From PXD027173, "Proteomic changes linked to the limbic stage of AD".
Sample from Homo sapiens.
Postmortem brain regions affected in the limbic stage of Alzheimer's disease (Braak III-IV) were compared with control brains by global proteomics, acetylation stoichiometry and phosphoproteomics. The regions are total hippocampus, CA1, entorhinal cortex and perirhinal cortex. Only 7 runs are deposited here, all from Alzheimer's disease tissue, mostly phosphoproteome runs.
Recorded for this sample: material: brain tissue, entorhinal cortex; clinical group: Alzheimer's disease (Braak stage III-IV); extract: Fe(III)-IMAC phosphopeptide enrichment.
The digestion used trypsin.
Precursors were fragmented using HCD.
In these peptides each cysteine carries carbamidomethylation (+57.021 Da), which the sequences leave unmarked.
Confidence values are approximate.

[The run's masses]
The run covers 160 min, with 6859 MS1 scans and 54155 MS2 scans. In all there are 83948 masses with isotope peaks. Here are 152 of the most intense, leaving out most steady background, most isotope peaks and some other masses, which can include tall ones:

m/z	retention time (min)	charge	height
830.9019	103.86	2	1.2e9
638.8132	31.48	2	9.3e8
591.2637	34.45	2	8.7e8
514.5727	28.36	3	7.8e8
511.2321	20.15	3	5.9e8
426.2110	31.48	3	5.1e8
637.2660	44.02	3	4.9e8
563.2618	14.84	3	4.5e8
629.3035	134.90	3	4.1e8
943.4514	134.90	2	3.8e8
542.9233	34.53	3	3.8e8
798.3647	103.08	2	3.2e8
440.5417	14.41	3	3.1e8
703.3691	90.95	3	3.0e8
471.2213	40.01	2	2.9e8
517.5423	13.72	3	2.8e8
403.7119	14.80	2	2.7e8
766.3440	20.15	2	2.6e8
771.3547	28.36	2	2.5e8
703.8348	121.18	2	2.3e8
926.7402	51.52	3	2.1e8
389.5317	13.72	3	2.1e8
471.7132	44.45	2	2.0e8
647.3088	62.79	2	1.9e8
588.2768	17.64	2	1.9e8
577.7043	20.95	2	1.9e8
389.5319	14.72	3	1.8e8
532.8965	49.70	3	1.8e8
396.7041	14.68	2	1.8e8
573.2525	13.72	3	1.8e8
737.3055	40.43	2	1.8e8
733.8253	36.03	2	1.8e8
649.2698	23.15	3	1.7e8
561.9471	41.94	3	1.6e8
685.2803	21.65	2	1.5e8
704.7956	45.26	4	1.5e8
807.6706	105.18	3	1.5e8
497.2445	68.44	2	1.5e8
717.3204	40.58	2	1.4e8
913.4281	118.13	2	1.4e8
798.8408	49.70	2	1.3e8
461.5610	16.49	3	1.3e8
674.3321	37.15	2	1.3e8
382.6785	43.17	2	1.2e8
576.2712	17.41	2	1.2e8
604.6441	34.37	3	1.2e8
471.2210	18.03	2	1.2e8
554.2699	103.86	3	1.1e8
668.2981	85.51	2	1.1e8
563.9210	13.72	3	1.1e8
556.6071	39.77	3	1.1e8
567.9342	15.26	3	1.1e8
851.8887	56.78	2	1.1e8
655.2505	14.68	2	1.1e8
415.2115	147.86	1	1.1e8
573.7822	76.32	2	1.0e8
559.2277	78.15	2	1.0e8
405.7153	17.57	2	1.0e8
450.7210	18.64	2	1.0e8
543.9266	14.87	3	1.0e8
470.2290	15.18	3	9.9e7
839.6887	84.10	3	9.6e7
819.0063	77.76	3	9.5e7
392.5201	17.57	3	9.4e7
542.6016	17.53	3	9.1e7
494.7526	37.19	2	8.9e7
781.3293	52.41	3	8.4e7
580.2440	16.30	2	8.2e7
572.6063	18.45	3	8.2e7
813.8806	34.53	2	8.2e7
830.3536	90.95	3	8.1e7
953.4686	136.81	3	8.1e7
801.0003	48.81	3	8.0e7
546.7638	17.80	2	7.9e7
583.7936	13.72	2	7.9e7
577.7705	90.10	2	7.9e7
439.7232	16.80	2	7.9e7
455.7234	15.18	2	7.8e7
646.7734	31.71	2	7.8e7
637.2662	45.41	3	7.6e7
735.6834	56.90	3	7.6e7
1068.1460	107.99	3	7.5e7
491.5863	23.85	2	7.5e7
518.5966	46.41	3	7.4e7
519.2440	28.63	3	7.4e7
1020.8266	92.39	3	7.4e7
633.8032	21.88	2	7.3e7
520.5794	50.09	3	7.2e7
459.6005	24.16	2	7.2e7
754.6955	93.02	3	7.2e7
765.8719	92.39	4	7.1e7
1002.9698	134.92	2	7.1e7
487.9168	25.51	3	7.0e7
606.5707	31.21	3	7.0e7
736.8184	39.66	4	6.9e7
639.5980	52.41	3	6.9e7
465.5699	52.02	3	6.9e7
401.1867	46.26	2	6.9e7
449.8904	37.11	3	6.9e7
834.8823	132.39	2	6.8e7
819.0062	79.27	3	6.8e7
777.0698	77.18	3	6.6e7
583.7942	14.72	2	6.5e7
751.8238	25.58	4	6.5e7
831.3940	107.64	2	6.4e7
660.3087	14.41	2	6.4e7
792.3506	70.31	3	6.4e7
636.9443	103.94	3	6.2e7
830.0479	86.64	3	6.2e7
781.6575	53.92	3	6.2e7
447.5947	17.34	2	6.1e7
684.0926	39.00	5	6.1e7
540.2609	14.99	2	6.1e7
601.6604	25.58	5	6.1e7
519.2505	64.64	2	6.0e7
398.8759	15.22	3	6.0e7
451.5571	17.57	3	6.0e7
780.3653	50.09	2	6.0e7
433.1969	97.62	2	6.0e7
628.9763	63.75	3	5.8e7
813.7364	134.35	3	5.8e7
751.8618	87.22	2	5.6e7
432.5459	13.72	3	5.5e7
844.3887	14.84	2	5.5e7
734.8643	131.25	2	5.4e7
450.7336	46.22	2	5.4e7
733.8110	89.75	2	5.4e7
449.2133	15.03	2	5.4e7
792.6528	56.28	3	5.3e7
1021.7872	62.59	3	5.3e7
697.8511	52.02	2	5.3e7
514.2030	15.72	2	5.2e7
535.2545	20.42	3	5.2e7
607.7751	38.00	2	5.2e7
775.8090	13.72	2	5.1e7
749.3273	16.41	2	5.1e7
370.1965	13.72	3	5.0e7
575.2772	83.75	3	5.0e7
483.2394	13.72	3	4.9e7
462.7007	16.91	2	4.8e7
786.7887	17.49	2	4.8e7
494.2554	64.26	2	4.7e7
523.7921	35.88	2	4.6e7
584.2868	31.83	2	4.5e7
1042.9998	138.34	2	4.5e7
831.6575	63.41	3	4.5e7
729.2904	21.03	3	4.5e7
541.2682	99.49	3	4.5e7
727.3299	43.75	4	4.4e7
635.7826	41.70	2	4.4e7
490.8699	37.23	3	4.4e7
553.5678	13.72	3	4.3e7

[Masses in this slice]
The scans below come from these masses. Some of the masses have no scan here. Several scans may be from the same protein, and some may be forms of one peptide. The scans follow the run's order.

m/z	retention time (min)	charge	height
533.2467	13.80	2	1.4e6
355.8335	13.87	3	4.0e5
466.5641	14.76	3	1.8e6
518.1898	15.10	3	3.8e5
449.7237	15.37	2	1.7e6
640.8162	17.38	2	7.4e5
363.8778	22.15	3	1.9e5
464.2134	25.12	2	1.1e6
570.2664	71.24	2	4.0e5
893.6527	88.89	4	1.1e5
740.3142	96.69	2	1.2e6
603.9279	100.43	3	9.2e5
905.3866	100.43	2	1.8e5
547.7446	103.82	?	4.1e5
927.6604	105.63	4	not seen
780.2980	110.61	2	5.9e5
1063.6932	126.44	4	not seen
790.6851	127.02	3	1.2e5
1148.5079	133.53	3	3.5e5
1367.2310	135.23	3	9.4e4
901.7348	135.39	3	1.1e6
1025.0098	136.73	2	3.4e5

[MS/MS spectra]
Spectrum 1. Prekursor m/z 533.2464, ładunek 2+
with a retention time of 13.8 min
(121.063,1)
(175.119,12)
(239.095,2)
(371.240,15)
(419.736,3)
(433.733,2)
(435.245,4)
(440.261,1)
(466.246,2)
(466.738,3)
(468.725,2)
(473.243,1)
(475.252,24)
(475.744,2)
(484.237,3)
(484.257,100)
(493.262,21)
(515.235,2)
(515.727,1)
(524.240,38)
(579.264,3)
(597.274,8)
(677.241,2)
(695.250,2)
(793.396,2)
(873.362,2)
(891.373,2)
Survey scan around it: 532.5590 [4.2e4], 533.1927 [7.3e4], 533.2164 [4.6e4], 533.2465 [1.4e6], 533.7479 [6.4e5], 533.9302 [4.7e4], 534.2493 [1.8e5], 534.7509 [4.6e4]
Top candidate: ENQRS(ph)PVR
Assignment confidence: very high, 99%
Runners-up: none in contention
From: Peptidyl-prolyl cis-trans isomerase G (PPIG, Q13427)
Peak assignments: y_1 (175.119), y_3 (371.240), y_7-H3PO4^2 (419.736), y_4-H3PO4 (440.261), y_7^2 (468.725), prec-H3PO4^2 (484.257), prec-H2O^2 (524.240), b_5-H3PO4 (597.274), b_5-H2O (677.241), b_5 (695.250), b_7-H3PO4 (793.396), b_7-H2O (873.362), b_7 (891.373)

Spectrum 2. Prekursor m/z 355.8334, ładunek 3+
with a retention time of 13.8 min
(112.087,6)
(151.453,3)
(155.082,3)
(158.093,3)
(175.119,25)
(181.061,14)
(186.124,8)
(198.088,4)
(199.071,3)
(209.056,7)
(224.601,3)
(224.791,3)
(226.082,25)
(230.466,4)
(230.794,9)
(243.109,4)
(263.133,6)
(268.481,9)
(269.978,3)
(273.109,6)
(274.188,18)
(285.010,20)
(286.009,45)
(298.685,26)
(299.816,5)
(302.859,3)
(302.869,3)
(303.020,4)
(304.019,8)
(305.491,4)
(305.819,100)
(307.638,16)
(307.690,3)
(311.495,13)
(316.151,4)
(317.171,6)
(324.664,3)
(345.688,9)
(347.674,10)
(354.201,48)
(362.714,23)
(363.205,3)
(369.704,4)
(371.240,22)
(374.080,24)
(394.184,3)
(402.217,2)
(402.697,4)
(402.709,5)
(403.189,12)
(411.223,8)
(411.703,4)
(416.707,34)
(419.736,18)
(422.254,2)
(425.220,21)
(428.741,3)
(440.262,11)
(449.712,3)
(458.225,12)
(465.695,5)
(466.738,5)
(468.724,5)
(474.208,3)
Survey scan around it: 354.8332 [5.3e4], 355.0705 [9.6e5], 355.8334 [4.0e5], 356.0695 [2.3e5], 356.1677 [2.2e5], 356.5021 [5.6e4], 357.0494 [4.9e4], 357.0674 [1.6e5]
Same neutral mass as scan 1, in a different charge state and at about the same time. Shared peaks include scan 1's y_1, y_3 and y_7^2.
Top candidate: ENQRS(ph)PVR
Assignment confidence: very high, 99%
Runners-up: none in contention
From: Peptidyl-prolyl cis-trans isomerase G (PPIG, Q13427)
Peak assignments: imm R-NH3 (112.087), y_1-NH3 (158.093), y_1 (175.119), y_3^2 (186.124), b_2-H2O (226.082), y_2 (274.188), y_5-H3PO4^2 (298.685), y_5^2 (347.674), y_6-H3PO4^2 (362.714), y_3 (371.240), y_6-H2O^2 (402.697), y_6-NH3^2 (403.189), y_6^2 (411.703), y_7-H3PO4^2 (419.736), y_4-H3PO4 (440.262), y_7^2 (468.724)

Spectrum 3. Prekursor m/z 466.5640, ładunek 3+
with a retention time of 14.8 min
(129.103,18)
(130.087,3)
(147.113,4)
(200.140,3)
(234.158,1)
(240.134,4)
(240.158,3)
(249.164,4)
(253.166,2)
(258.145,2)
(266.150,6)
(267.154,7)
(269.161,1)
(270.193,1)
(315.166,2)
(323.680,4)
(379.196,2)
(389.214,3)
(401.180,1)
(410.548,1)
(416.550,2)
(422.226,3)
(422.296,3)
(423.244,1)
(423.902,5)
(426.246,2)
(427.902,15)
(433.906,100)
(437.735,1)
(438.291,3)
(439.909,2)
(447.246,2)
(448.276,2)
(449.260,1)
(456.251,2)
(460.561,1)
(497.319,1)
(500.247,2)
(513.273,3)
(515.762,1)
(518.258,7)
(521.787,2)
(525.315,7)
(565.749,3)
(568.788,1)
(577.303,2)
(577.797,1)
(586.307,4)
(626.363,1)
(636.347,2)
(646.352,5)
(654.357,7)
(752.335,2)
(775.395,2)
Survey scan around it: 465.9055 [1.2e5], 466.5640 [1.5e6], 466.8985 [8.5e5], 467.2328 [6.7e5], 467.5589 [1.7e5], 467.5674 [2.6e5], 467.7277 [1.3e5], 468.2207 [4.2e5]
Top candidate: IRSS(ph)VEKENQK
Assignment confidence: low, 50%
Runners-up: IRS(ph)SVEKENQK (low, 50%)
From: Peptidyl-prolyl cis-trans isomerase G (PPIG, Q13427)
Peak assignments (best match): y_1-H2O (129.103), y_1-NH3 (130.087), y_1 (147.113), b_2-NH3 (253.166), y_2-NH3 (258.145), b_2 (270.193), y_5-NH3^2 (315.166), y_5^2 (323.680), y_6-H2O^2 (379.196), y_3 (389.214), b_4-H3PO4 (426.246), prec-H3PO4^3 (433.906), y_7^2 (437.735), b_8-H3PO4^2 (456.251), prec-H2O^3 (460.561), y_4-H2O (500.247), b_9-H3PO4^2 (513.273), y_9-H3PO4^2 (515.762), y_4 (518.258), b_5-H3PO4 (525.315), b_10-H3PO4^2 (577.303), y_5 (646.352), b_6-H3PO4 (654.357), b_6 (752.335), y_6 (775.395)

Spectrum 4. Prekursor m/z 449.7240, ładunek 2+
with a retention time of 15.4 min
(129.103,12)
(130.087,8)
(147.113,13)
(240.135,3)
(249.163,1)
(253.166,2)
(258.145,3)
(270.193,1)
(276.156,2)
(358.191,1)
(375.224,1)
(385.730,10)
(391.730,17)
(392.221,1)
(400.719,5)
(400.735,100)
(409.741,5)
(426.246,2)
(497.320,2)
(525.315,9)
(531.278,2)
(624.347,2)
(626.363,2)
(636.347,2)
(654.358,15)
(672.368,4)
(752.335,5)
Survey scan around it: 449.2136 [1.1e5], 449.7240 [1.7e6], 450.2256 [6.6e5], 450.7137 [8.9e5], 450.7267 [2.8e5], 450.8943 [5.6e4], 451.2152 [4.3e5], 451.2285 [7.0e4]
Top candidate: IRSS(ph)VEK
Assignment confidence: low, 50%
Runners-up: IRS(ph)SVEK (low, 50%)
From: Peptidyl-prolyl cis-trans isomerase G (PPIG, Q13427)
Peak assignments (best match): y_1-H2O (129.103), y_1-NH3 (130.087), y_1 (147.113), b_2-NH3 (253.166), y_2-H2O (258.145), b_2 (270.193), y_2 (276.156), y_3 (375.224), prec-H3PO4^2 (400.735), b_4-H3PO4 (426.246), b_5-H3PO4 (525.315), y_5-H3PO4 (531.278), b_6-H3PO4 (654.358), b_6 (752.335)

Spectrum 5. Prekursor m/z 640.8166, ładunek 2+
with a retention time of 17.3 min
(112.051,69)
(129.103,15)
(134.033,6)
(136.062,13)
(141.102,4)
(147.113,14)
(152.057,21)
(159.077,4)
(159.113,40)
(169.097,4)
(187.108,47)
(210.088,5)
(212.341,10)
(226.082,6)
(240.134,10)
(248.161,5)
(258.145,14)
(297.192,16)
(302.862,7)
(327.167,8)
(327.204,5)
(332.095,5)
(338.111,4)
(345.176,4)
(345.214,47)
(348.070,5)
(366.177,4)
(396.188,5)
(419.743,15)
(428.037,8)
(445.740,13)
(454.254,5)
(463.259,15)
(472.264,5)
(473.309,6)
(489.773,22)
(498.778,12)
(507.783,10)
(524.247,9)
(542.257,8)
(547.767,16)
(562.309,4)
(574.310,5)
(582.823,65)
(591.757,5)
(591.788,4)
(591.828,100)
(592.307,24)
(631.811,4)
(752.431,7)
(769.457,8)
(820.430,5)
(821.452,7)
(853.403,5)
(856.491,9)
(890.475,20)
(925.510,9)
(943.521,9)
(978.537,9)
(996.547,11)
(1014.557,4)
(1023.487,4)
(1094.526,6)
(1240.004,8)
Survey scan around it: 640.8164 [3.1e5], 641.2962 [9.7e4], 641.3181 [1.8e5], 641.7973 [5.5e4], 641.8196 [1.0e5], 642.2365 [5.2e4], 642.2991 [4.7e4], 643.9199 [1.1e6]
Top candidate: SVASS(ph)QPAKPTK
Assignment confidence: moderate, 80%
Runners-up: SVAS(ph)SQPAKPTK (very low, 20%)
From: Tight junction protein 1 (TJP1, Q07157)
Peak assignments (best match): y_1-H2O (129.103), y_1 (147.113), internal AS (159.077), a_2 (159.113), b_2-H2O (169.097), b_2 (187.108), b_3-H2O (240.134), y_2 (248.161), b_3 (258.145), internal PAK (297.192), b_4-H2O (327.167), y_3-H2O (327.204), b_4 (345.176), y_3 (345.214), y_8-H3PO4^2 (419.743), y_9-H3PO4^2 (463.259), y_4 (473.309), y_10-H3PO4^2 (498.778), b_6-H3PO4 (542.257), y_10^2 (547.767), prec-H3PO4^2 (591.828), prec-H2O^2 (631.811), y_7-NH3 (752.431), y_7 (769.457), y_9-H3PO4 (925.510), y_10-H3PO4 (996.547), y_9 (1023.487), y_10 (1094.526)

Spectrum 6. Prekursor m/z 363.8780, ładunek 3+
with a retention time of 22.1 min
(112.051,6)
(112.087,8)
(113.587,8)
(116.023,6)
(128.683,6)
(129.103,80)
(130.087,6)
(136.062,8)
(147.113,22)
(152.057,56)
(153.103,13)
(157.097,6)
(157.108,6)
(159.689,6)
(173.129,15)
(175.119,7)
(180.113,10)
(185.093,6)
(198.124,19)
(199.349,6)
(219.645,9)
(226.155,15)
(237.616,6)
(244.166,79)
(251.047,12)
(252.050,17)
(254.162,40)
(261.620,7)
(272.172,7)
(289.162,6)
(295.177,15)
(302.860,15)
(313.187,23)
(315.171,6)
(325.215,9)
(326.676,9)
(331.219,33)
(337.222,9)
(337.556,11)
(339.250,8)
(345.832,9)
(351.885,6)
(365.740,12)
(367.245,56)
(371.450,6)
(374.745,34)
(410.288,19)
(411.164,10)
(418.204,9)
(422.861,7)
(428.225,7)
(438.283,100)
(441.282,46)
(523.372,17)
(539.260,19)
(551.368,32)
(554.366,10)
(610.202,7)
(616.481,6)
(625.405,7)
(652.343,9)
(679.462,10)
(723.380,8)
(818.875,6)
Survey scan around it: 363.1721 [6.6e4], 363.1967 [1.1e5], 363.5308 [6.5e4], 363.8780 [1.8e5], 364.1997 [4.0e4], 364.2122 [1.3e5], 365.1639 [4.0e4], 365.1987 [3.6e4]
Top candidate: RPIAIKS(ph)PK
Assignment confidence: very high, 99%
Runners-up: none in contention
From: E3 ubiquitin-protein ligase HERC2 (HERC2, O95714) (or a close relative)
Peak assignments: imm R-NH3 (112.087), y_1-H2O (129.103), y_1-NH3 (130.087), y_1 (147.113), y_3-H3PO4^2 (157.097), b_3-H2O^2 (175.119), b_4^2 (219.645), y_2-H2O (226.155), y_2 (244.166), b_2 (254.162), y_4-NH3^2 (261.620), y_3-H3PO4 (313.187), y_5^2 (326.676), prec-H3PO4^3 (331.219), a_3 (339.250), b_3 (367.245), b_7-H3PO4^2 (374.745), a_4 (410.288), y_3 (411.164), b_4 (438.283), y_4-H3PO4 (441.282), a_5 (523.372), y_4 (539.260), b_5 (551.368), y_5-H3PO4 (554.366), y_6-H3PO4 (625.405), y_5 (652.343), b_6 (679.462), y_6 (723.380)

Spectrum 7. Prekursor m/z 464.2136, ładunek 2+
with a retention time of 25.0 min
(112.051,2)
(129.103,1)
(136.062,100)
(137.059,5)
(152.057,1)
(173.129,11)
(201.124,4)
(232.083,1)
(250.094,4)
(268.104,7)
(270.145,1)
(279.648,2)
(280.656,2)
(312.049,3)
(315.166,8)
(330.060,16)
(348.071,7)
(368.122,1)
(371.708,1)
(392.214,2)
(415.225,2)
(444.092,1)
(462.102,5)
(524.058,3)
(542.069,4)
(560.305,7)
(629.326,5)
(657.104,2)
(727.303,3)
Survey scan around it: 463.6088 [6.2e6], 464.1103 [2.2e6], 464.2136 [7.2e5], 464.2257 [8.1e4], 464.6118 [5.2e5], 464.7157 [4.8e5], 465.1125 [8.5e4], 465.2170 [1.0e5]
Top candidate: SLS(ph)PASSAK
Assignment confidence: very high, 99%
Runners-up: none in contention
From: Cyclin-dependent kinase 5 activator 2 (CDK5R2, Q13319)
Peak assignments: y_1-H2O (129.103), a_2 (173.129), b_2 (201.124), b_3-H3PO4 (270.145), y_6^2 (280.656), y_7-H3PO4^2 (315.166), b_3 (368.122), y_8-H3PO4^2 (371.708), y_4 (392.214), prec-H3PO4^2 (415.225), y_6 (560.305), y_7-H3PO4 (629.326), y_7 (727.303)

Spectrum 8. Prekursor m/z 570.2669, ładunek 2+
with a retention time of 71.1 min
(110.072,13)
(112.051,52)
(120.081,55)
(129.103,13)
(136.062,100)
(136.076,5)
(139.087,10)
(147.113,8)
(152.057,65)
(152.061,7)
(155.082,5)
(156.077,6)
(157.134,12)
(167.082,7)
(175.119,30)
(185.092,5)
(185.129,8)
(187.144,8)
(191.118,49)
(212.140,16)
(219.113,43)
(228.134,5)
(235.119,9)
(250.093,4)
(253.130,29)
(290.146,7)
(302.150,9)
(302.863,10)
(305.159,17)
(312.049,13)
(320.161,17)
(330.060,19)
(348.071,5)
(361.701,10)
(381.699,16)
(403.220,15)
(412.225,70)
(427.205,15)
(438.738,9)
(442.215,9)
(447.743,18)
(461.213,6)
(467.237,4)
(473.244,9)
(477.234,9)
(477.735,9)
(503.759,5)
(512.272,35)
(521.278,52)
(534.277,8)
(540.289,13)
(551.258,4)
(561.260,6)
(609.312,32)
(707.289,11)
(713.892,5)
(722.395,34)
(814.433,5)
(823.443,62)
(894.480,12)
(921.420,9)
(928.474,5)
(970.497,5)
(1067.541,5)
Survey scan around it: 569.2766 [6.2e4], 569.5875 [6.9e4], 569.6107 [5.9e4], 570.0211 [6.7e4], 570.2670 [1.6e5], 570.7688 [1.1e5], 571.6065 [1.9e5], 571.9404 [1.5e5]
Top candidate: FATLS(ph)LHDR
Assignment confidence: very high, 99%
Runners-up: none in contention
From: WD repeat-containing protein 20 (WDR20, Q8TBZ3)
Peak assignments: imm H (110.072), imm F (120.081), y_1 (175.119), a_2 (191.118), b_2 (219.113), y_2 (290.146), b_3-H2O (302.150), y_5-H3PO4^2 (305.159), b_3 (320.161), y_6-H3PO4^2 (361.701), y_7-H3PO4^2 (412.225), y_3 (427.205), y_8-H3PO4^2 (447.743), y_7^2 (461.213), prec-H3PO4^2 (521.278), y_4 (540.289), prec-H2O^2 (561.260), y_5-H3PO4 (609.312), y_5 (707.289), y_6-H3PO4 (722.395), y_7-H3PO4 (823.443), y_8-H3PO4 (894.480), y_7 (921.420)

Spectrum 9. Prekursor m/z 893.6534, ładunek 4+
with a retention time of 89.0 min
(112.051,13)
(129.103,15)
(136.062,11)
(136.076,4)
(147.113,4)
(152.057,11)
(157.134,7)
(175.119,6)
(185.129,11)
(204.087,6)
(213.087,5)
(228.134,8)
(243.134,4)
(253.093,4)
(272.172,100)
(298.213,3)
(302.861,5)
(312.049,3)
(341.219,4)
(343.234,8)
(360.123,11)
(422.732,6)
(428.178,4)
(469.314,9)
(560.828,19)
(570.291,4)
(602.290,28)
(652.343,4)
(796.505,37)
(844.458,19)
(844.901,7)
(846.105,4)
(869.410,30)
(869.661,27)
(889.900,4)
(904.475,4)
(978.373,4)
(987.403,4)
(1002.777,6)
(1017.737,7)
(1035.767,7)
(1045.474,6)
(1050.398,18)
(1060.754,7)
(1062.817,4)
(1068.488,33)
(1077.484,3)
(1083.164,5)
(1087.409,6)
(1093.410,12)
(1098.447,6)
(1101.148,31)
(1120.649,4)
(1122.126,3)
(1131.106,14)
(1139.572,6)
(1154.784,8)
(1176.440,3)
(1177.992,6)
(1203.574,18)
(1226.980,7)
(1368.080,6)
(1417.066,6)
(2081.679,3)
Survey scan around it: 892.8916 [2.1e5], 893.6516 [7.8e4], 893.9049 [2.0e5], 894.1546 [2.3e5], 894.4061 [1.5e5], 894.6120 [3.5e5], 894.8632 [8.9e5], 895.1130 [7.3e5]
Top candidate: KVQIPVSRPDPEPVSDNEEDSY(ph)DEEIHDPR
Assignment confidence: very low, 35%
Runners-up: KVQIPVSRPDPEPVS(ph)DNEEDSYDEEIHDPR (very low, 15%); KVQIPVSRPDPEPVSDNEEDS(ph)YDEEIHDPR (very low, 10%); other (low, 40%)
From: Tight junction protein 1 (TJP1, Q07157), if the peptide is right
Peak assignments (best match): imm Y (136.076), y_1 (175.119), y_2 (272.172), internal VQI (341.219), b_4 (469.314), b_10^2 (560.828), internal PVSRPD (652.343), b_10 (1120.649)

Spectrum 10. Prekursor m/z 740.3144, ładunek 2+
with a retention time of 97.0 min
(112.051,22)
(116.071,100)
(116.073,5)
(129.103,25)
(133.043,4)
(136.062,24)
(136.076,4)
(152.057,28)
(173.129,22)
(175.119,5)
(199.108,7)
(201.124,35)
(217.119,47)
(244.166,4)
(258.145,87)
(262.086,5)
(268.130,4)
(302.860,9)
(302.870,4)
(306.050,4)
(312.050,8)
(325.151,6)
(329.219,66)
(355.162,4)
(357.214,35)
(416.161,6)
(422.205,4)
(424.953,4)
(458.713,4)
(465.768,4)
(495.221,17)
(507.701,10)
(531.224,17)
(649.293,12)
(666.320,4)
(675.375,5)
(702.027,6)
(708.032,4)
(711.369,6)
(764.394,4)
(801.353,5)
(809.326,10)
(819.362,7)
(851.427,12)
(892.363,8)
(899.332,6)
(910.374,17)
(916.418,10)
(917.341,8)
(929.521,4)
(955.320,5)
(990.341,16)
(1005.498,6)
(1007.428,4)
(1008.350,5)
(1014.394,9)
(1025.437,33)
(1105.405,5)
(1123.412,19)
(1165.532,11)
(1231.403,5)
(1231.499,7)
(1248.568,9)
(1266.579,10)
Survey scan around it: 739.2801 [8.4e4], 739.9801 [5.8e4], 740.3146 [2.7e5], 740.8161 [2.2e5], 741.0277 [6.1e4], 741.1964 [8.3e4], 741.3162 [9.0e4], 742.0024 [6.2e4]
Top candidate: SLGVPAGEAS(ph)PGCTP
Assignment confidence: very high, 99%
Runners-up: none in contention
From: Copine-7 (CPNE7, Q9UBL6)
Peak assignments: y_1 (116.071), imm C(cam) (133.043), a_2 (173.129), y_2-H2O (199.108), b_2 (201.124), y_2 (217.119), b_3 (258.145), internal CT (262.086), a_4 (329.219), internal PAGE (355.162), b_4 (357.214), y_4-H2O (416.161), y_5 (531.224), b_8 (711.369), b_9-H2O (764.394), b_10-H3PO4 (851.427), y_9 (955.320), b_12-H3PO4 (1005.498), y_10-H2O (1008.350), y_11-H3PO4 (1025.437), y_11-H2O (1105.405), y_11 (1123.412), b_13-H3PO4 (1165.532), b_14-H3PO4 (1266.579)

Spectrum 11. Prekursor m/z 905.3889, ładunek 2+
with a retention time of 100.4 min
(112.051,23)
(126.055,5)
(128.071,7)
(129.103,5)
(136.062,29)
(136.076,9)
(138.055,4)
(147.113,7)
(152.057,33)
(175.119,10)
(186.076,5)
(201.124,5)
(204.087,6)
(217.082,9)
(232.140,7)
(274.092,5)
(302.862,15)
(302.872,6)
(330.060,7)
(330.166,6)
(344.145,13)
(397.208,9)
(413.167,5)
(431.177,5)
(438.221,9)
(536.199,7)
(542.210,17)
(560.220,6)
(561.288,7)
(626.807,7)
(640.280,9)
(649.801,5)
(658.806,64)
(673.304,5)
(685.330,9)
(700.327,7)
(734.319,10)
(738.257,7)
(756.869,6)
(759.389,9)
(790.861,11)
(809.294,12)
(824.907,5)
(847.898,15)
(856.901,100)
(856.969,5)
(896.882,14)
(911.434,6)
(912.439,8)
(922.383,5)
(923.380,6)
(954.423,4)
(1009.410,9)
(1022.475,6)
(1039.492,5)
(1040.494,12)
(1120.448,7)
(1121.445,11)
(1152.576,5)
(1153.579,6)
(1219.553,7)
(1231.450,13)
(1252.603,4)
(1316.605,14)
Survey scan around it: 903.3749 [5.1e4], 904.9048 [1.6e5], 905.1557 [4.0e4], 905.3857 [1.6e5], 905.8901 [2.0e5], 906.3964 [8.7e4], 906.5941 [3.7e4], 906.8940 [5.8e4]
Top candidate: DDISEIQSLASDHS(ph)GR
Assignment confidence: very high, 98%
Runners-up: none in contention
From: Tight junction protein 1 (TJP1, Q07157)
Peak assignments: y_1 (175.119), y_2 (232.140), internal ISE (330.166), b_3 (344.145), b_4-H2O (413.167), b_4 (431.177), y_4-H3PO4 (438.221), y_4 (536.199), b_5-H2O (542.210), b_5 (560.220), y_6-H3PO4 (640.280), b_6 (673.304), y_6 (738.257), y_7 (809.294), y_9-H3PO4 (911.434), y_8 (922.383), y_8 isotope (923.380), y_9 (1009.410), y_10-H3PO4 (1039.492), y_10-NH3 (1120.448), y_11-H3PO4 (1152.576), y_11-H3PO4 isotope (1153.579)

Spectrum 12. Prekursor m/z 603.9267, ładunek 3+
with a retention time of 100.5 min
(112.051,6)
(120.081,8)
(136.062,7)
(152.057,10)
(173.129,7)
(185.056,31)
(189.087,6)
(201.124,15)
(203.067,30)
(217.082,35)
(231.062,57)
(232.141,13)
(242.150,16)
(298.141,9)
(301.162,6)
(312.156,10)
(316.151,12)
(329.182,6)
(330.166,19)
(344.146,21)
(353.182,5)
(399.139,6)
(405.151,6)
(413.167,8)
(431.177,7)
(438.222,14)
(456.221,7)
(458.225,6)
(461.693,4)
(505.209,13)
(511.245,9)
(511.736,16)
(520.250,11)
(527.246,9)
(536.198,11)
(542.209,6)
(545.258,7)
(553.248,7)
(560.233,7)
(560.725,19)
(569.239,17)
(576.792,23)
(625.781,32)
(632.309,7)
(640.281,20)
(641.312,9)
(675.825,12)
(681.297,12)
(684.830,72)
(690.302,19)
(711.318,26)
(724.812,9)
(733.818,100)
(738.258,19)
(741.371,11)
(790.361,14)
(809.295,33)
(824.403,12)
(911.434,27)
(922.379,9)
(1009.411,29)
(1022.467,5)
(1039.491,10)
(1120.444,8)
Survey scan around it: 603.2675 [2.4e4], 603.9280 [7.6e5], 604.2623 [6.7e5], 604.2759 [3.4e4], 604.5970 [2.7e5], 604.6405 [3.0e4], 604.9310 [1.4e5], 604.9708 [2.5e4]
Same neutral mass as scan 11, in a different charge state and at about the same time. Recurring here: scan 11's b_3, b_4, y_2, y_4, y_6, y_7, y_8 and y_9.
Top candidate: DDISEIQSLASDHS(ph)GR
Assignment confidence: very high, 99%
Runners-up: none in contention
From: Tight junction protein 1 (TJP1, Q07157)
Peak assignments: internal IS-CO (173.129), internal SE-CO (189.087), internal IS (201.124), a_2 (203.067), internal SE (217.082), b_2 (231.062), y_2 (232.141), internal IQ (242.150), y_3-H3PO4 (301.162), internal ISE-H2O (312.156), a_3 (316.151), internal IQS (329.182), internal ISE (330.166), b_3 (344.146), y_3 (399.139), y_7^2 (405.151), b_4-H2O (413.167), b_4 (431.177), y_4-H3PO4 (438.222), y_9-H3PO4^2 (456.221), internal SEIQ (458.225), y_8^2 (461.693), y_9^2 (505.209), y_10-H3PO4^2 (520.250), y_14^3 (527.246), y_4 (536.198), b_5-H2O (542.209), y_5-H3PO4 (553.248), y_10-H2O^2 (560.233), y_10-NH3^2 (560.725), y_10^2 (569.239), y_11-H3PO4^2 (576.792), y_11^2 (625.781), y_6-H3PO4 (640.281), y_12-H3PO4^2 (641.312), y_12-H2O^2 (681.297), y_13-H3PO4^2 (684.830), y_12^2 (690.302), y_7-H3PO4 (711.318), y_13-H2O^2 (724.812), y_13^2 (733.818), y_6 (738.258), y_14-H3PO4^2 (741.371), y_14^2 (790.361), y_7 (809.295), y_8-H3PO4 (824.403), y_9-H3PO4 (911.434), y_8 (922.379), y_9 (1009.411), y_10-H3PO4 (1039.491), y_10-NH3 (1120.444)

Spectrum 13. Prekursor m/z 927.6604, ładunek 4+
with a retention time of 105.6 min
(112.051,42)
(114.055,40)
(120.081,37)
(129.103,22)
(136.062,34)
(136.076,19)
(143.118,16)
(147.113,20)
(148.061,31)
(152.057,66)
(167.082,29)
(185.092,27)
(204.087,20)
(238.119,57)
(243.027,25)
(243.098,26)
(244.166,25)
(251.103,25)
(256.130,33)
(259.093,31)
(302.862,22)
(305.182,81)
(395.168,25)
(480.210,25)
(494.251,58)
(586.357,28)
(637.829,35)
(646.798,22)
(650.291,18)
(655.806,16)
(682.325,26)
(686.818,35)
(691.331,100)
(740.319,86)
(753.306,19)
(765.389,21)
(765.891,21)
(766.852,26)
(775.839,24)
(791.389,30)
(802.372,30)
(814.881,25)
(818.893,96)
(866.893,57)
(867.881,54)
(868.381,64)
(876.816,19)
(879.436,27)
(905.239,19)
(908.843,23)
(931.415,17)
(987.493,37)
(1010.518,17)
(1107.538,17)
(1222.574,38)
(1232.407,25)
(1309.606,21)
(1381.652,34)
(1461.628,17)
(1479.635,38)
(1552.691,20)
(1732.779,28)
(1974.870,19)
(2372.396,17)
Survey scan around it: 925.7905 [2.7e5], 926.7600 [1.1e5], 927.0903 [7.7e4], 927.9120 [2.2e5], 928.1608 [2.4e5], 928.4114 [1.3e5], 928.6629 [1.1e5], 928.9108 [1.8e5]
Top candidate: no peptide assigned

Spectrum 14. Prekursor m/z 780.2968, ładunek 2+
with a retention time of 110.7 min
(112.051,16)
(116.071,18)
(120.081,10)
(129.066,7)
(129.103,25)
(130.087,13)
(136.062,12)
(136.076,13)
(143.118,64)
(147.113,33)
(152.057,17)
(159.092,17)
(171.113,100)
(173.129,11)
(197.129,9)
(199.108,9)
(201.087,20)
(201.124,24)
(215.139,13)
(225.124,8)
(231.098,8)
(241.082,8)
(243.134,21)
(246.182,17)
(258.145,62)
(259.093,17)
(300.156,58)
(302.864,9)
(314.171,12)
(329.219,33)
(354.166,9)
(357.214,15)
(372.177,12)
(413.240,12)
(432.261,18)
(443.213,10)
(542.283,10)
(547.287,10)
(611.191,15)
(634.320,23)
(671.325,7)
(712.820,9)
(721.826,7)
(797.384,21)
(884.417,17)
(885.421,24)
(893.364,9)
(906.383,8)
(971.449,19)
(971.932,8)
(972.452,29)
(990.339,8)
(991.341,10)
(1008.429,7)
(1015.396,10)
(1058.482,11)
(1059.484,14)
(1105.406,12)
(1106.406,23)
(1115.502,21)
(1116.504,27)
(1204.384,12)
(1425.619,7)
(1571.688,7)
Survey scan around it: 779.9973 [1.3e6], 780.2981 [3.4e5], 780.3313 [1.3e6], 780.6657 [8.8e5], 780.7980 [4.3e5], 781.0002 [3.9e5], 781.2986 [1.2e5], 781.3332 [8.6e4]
Compared with scan 10, the neutral mass is about 79.96 Da heavier. Shared peaks include that scan's b_2, b_3, b_4 and y_1. Shifted by that mass: that scan's y_5 to 611.191.
Top candidate: SLGVPAGEAS(ph)PGCT(ph)P
Assignment confidence: high, 90%
Runners-up: none in contention
From: Copine-7 (CPNE7, Q9UBL6)
Peak assignments: y_1 (116.071), a_2 (173.129), y_2-H3PO4 (199.108), b_2 (201.124), b_3 (258.145), a_4 (329.219), b_4 (357.214), y_5 (611.191), y_11-H3PO4 (1105.406)

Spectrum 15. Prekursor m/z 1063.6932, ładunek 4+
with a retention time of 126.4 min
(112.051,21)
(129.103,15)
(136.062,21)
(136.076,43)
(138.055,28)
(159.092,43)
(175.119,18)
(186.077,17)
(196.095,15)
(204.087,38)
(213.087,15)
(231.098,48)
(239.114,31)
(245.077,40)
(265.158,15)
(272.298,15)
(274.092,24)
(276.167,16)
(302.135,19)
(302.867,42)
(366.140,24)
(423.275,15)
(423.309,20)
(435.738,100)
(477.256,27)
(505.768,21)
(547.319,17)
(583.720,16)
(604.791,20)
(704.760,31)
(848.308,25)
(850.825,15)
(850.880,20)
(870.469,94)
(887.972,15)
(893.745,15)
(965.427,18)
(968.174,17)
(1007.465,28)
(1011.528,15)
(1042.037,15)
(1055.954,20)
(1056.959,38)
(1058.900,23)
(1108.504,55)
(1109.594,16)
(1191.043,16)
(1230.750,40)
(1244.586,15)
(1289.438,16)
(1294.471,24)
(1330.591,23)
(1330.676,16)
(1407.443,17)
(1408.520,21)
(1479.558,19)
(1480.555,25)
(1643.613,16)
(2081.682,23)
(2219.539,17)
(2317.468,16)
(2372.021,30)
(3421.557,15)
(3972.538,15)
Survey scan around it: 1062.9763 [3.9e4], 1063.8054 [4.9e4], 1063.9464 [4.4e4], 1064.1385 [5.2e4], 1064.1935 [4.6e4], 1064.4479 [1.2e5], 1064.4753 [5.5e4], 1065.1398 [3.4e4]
Top candidate: HTSDYEDTDTEGGAYTDQELDETLNDEVGT(ph)PPESAITR
Assignment confidence: high, 90%
Runners-up: none in contention
From: Tight junction protein 1 (TJP1, Q07157)
Peak assignments: imm Y (136.076), y_1 (175.119), b_2 (239.114), y_5-H2O^2 (265.158), y_2 (276.167), y_8^2 (435.738), y_9-H3PO4^2 (477.256), y_10-H3PO4^2 (505.768), y_5 (547.319), b_13^2 (704.760), b_7 (848.308), y_8 (870.469), y_10 (1108.504), y_11-H3PO4 (1109.594), b_11 (1294.471), b_13 (1408.520), b_14 (1479.558), b_14 isotope (1480.555)

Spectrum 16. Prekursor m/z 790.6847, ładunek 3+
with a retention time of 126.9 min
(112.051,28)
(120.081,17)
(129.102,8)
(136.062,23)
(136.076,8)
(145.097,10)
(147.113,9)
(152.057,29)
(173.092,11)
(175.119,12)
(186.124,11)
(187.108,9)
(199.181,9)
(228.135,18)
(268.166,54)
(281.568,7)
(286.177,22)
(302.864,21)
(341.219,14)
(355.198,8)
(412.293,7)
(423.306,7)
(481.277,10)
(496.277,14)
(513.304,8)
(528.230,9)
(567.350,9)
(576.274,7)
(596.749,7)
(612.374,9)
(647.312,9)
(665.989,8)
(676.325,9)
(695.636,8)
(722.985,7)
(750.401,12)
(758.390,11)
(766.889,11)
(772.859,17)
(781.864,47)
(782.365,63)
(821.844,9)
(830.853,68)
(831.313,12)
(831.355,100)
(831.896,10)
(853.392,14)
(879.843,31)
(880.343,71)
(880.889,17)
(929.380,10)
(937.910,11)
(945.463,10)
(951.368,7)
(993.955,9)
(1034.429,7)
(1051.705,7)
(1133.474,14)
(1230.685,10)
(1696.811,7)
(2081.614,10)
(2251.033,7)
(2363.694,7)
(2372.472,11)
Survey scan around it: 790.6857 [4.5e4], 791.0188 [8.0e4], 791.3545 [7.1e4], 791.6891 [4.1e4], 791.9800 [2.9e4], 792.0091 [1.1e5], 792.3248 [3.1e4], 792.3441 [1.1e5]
Top candidate: ATLLNVPDLSDS(ph)IHS(ph)ANASER
Assignment confidence: high, 90%
Runners-up: ATLLNVPDLS(ph)DSIHS(ph)ANASER (very low, 5%)
From: Tight junction protein 1 (TJP1, Q07157)
Peak assignments (best match): a_2 (145.097), b_2 (173.092), y_1 (175.119), b_3-H2O (268.166), b_3 (286.177), internal LLN (341.219), b_5-NH3 (496.277), b_5 (513.304), internal PDLSD (528.230), y_5 (576.274), b_6 (612.374), y_6 (647.312), y_15-H3PO4^2 (830.853), y_14^2 (831.313), y_15-H3PO4^2 isotope (831.355), y_8-H3PO4 (853.392), y_15^2 (879.843), y_16^2 (929.380), y_8 (951.368), y_18-H3PO4^2 (993.955), y_18-NH3^2 (1034.429), y_10-H3PO4 (1133.474), b_16-H3PO4 (1696.811)

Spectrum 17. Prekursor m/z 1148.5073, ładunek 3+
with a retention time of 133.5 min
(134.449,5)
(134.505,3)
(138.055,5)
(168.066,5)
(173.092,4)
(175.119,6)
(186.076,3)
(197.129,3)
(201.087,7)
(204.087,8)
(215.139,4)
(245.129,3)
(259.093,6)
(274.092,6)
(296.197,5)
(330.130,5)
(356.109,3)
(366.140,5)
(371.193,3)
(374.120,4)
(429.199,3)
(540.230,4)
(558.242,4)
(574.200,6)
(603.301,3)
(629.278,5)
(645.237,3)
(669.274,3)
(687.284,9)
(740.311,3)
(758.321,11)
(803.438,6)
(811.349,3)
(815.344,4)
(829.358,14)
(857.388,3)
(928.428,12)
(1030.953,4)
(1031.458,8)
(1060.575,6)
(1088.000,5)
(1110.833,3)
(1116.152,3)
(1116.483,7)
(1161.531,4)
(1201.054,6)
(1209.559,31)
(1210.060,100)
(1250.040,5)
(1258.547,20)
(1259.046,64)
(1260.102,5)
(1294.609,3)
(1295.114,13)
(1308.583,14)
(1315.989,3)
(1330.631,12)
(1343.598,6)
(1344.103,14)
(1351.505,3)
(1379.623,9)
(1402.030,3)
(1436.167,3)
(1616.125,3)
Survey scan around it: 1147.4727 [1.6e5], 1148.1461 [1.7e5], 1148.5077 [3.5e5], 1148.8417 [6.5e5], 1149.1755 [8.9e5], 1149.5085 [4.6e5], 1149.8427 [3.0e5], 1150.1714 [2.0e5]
Top candidate: AEEEDLAAVPFLAS(ph)DNEEEEDEKGNSGSLIR
Assignment confidence: high, 90%
Runners-up: none in contention
From: E3 ubiquitin-protein ligase HERC2 (HERC2, O95714)
Peak assignments: a_2 (173.092), y_1 (175.119), b_2 (201.087), b_3 (330.130), internal EED-H2O (356.109), internal DLAA (371.193), internal EED (374.120), internal EDLA (429.199), b_5 (574.200), b_6-H2O (669.274), b_6 (687.284), b_7-H2O (740.311), b_7 (758.321), y_8 (803.438), b_8-H2O (811.349), b_8 (829.358), b_9 (928.428), y_19-H3PO4^2 (1030.953), y_19-H3PO4^2 isotope (1031.458), y_10 (1060.575), y_22-H3PO4^2 (1209.559), y_22-NH3^2 (1250.040), y_22^2 (1258.547), y_24-H3PO4^2 (1294.609), y_24^2 (1343.598), y_24^2 isotope (1344.103)

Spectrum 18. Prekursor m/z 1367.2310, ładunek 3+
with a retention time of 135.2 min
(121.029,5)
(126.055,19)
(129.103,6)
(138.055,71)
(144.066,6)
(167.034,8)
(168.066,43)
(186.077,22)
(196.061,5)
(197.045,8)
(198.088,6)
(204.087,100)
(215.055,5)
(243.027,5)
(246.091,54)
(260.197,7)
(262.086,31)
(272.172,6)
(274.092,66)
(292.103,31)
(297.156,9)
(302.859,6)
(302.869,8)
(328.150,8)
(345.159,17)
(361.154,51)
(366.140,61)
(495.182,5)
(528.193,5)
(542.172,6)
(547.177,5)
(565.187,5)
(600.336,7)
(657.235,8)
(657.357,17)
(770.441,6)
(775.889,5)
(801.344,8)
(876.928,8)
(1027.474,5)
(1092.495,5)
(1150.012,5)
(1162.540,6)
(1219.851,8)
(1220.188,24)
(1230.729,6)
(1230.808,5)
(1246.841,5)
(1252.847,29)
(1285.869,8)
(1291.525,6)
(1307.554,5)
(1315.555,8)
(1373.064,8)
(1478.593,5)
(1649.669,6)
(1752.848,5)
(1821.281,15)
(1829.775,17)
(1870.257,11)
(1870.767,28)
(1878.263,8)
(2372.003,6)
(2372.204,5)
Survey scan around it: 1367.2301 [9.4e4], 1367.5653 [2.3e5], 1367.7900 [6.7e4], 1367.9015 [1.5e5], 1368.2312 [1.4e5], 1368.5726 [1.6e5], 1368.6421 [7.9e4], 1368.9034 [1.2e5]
Top candidate: M(ox)NVPET(ph)MNEVLDMSDDEGEDAMTGDTDKYLGPQDLK
Assignment confidence: very low, 35%
Runners-up: M(ox)NVPETMNEVLDMS(ph)DDEGEDAMTGDTDKYLGPQDLK (very low, 35%); MNVPET(ph)MNEVLDM(ox)SDDEGEDAMTGDTDKYLGPQDLK (very low, 10%); MNVPET(ph)M(ox)NEVLDMSDDEGEDAMTGDTDKYLGPQDLK (very low, 10%)
From: Isoform 5 of Ankyrin-3 (ANK3, Q12955-7)
Peak assignments (best match): y_1-H2O (129.103), b_2-CH4SO (198.088), y_2 (260.197), b_2 (262.086), b_3-CH4SO (297.156), b_3 (361.154), y_5 (600.336), y_6 (657.357), y_7 (770.441), y_14^2 (775.889), y_16^2 (876.928), y_19^2 (1027.474), y_24-NH3^2 (1307.554), y_16 (1752.848), y_33-H3PO4^2 (1821.281), y_33^2 (1870.257), y_33^2 isotope (1870.767)

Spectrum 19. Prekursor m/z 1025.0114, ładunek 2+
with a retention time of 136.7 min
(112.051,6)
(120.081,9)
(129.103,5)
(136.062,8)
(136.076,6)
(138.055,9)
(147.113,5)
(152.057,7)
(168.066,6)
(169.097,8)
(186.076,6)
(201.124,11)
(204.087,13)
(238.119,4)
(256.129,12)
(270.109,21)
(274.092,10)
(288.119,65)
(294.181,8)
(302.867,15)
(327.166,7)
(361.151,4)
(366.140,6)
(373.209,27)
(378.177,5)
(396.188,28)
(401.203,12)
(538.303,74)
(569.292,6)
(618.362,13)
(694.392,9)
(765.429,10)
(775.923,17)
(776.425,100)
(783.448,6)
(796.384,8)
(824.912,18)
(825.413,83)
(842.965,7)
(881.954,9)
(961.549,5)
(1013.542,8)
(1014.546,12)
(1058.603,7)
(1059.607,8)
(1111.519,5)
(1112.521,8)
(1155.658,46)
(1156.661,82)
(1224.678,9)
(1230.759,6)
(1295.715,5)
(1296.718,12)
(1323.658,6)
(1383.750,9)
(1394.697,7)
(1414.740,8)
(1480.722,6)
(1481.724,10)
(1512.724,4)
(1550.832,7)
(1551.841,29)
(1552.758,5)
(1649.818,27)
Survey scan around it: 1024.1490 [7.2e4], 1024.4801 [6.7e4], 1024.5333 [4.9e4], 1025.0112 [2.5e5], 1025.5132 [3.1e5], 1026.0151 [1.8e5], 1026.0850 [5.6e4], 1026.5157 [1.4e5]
Top candidate: ATDIPASAS(ph)PPPVAGVPFFK
Assignment confidence: high, 95%
Runners-up: none in contention
From: Zinc finger protein 687 (ZNF687, Q8N1G0)
Peak assignments: imm F (120.081), y_1-H2O (129.103), y_1 (147.113), internal PAS-H2O (238.119), internal PAS (256.129), b_3-H2O (270.109), b_3 (288.119), y_2 (294.181), internal PASA (327.166), a_4 (373.209), b_4 (401.203), y_4 (538.303), b_6 (569.292), y_6 (694.392), y_7 (765.429), y_16-H3PO4^2 (775.923), b_9-H3PO4 (796.384), y_16^2 (824.912), y_9 (961.549), y_10 (1058.603), y_10 isotope (1059.607), y_11 (1155.658), y_12-H3PO4 (1224.678), y_13-H3PO4 (1295.715), y_14 (1480.722), y_14 isotope (1481.724), y_16-H3PO4 (1550.832)

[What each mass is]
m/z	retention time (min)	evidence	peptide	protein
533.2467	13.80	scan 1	ENQRS(ph)PVR	PPIG
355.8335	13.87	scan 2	ENQRS(ph)PVR	PPIG
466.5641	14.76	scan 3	IRSS(ph)VEKENQK (site uncertain)	PPIG
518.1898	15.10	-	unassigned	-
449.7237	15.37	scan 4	IRSS(ph)VEK (site uncertain)	PPIG
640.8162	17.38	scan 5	SVASS(ph)QPAKPTK (site uncertain)	TJP1
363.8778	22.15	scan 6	RPIAIKS(ph)PK	HERC2 (or a close relative)
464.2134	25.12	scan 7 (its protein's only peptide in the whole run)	SLS(ph)PASSAK	CDK5R2 (rests on one peptide)
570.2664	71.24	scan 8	FATLS(ph)LHDR	WDR20
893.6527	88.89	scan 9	KVQIPVSRPDPEPVSDNEEDSY(ph)DEEIHDPR (only a guess)	TJP1, if the peptide is right
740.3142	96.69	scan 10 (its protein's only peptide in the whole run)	SLGVPAGEAS(ph)PGCTP	CPNE7 (rests on one peptide)
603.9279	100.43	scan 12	DDISEIQSLASDHS(ph)GR	TJP1
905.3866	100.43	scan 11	DDISEIQSLASDHS(ph)GR	TJP1
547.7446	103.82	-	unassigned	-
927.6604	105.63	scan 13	unassigned	-
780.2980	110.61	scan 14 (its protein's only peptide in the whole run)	SLGVPAGEAS(ph)PGCT(ph)P	CPNE7 (rests on one peptide)
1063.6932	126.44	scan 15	HTSDYEDTDTEGGAYTDQELDETLNDEVGT(ph)PPESAITR	TJP1
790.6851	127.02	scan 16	ATLLNVPDLSDS(ph)IHS(ph)ANASER (site uncertain)	TJP1
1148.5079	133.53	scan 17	AEEEDLAAVPFLAS(ph)DNEEEEDEKGNSGSLIR	HERC2
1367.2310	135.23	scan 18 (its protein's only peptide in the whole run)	M(ox)NVPET(ph)MNEVLDMSDDEGEDAMTGDTDKYLGPQDLK (site uncertain)	ANK3 (rests on one peptide)
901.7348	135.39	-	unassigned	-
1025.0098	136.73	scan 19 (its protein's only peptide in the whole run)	ATDIPASAS(ph)PPPVAGVPFFK	ZNF687 (rests on one peptide)

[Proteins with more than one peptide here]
- Scans 1, 2, 3 and 4: 3 peptides of Peptidyl-prolyl cis-trans isomerase G (PPIG, Q13427). These scans cover residues 393-400 and 714-724 of its 754 residues.
- Scans 5, 11, 12, 15 and 16: 4 peptides of Tight junction protein 1 (TJP1, Q07157). These scans cover residues 175-186, 266-302 and 839-876 of its 1748 residues. Scan 9 may belong here too.
- Scans 6 and 17: 2 peptides of E3 ubiquitin-protein ligase HERC2 (HERC2, O95714). These scans cover residues 1595-1603 and 2915-2945 of its 4834 residues. 1 of the peptides could also come from a close relative.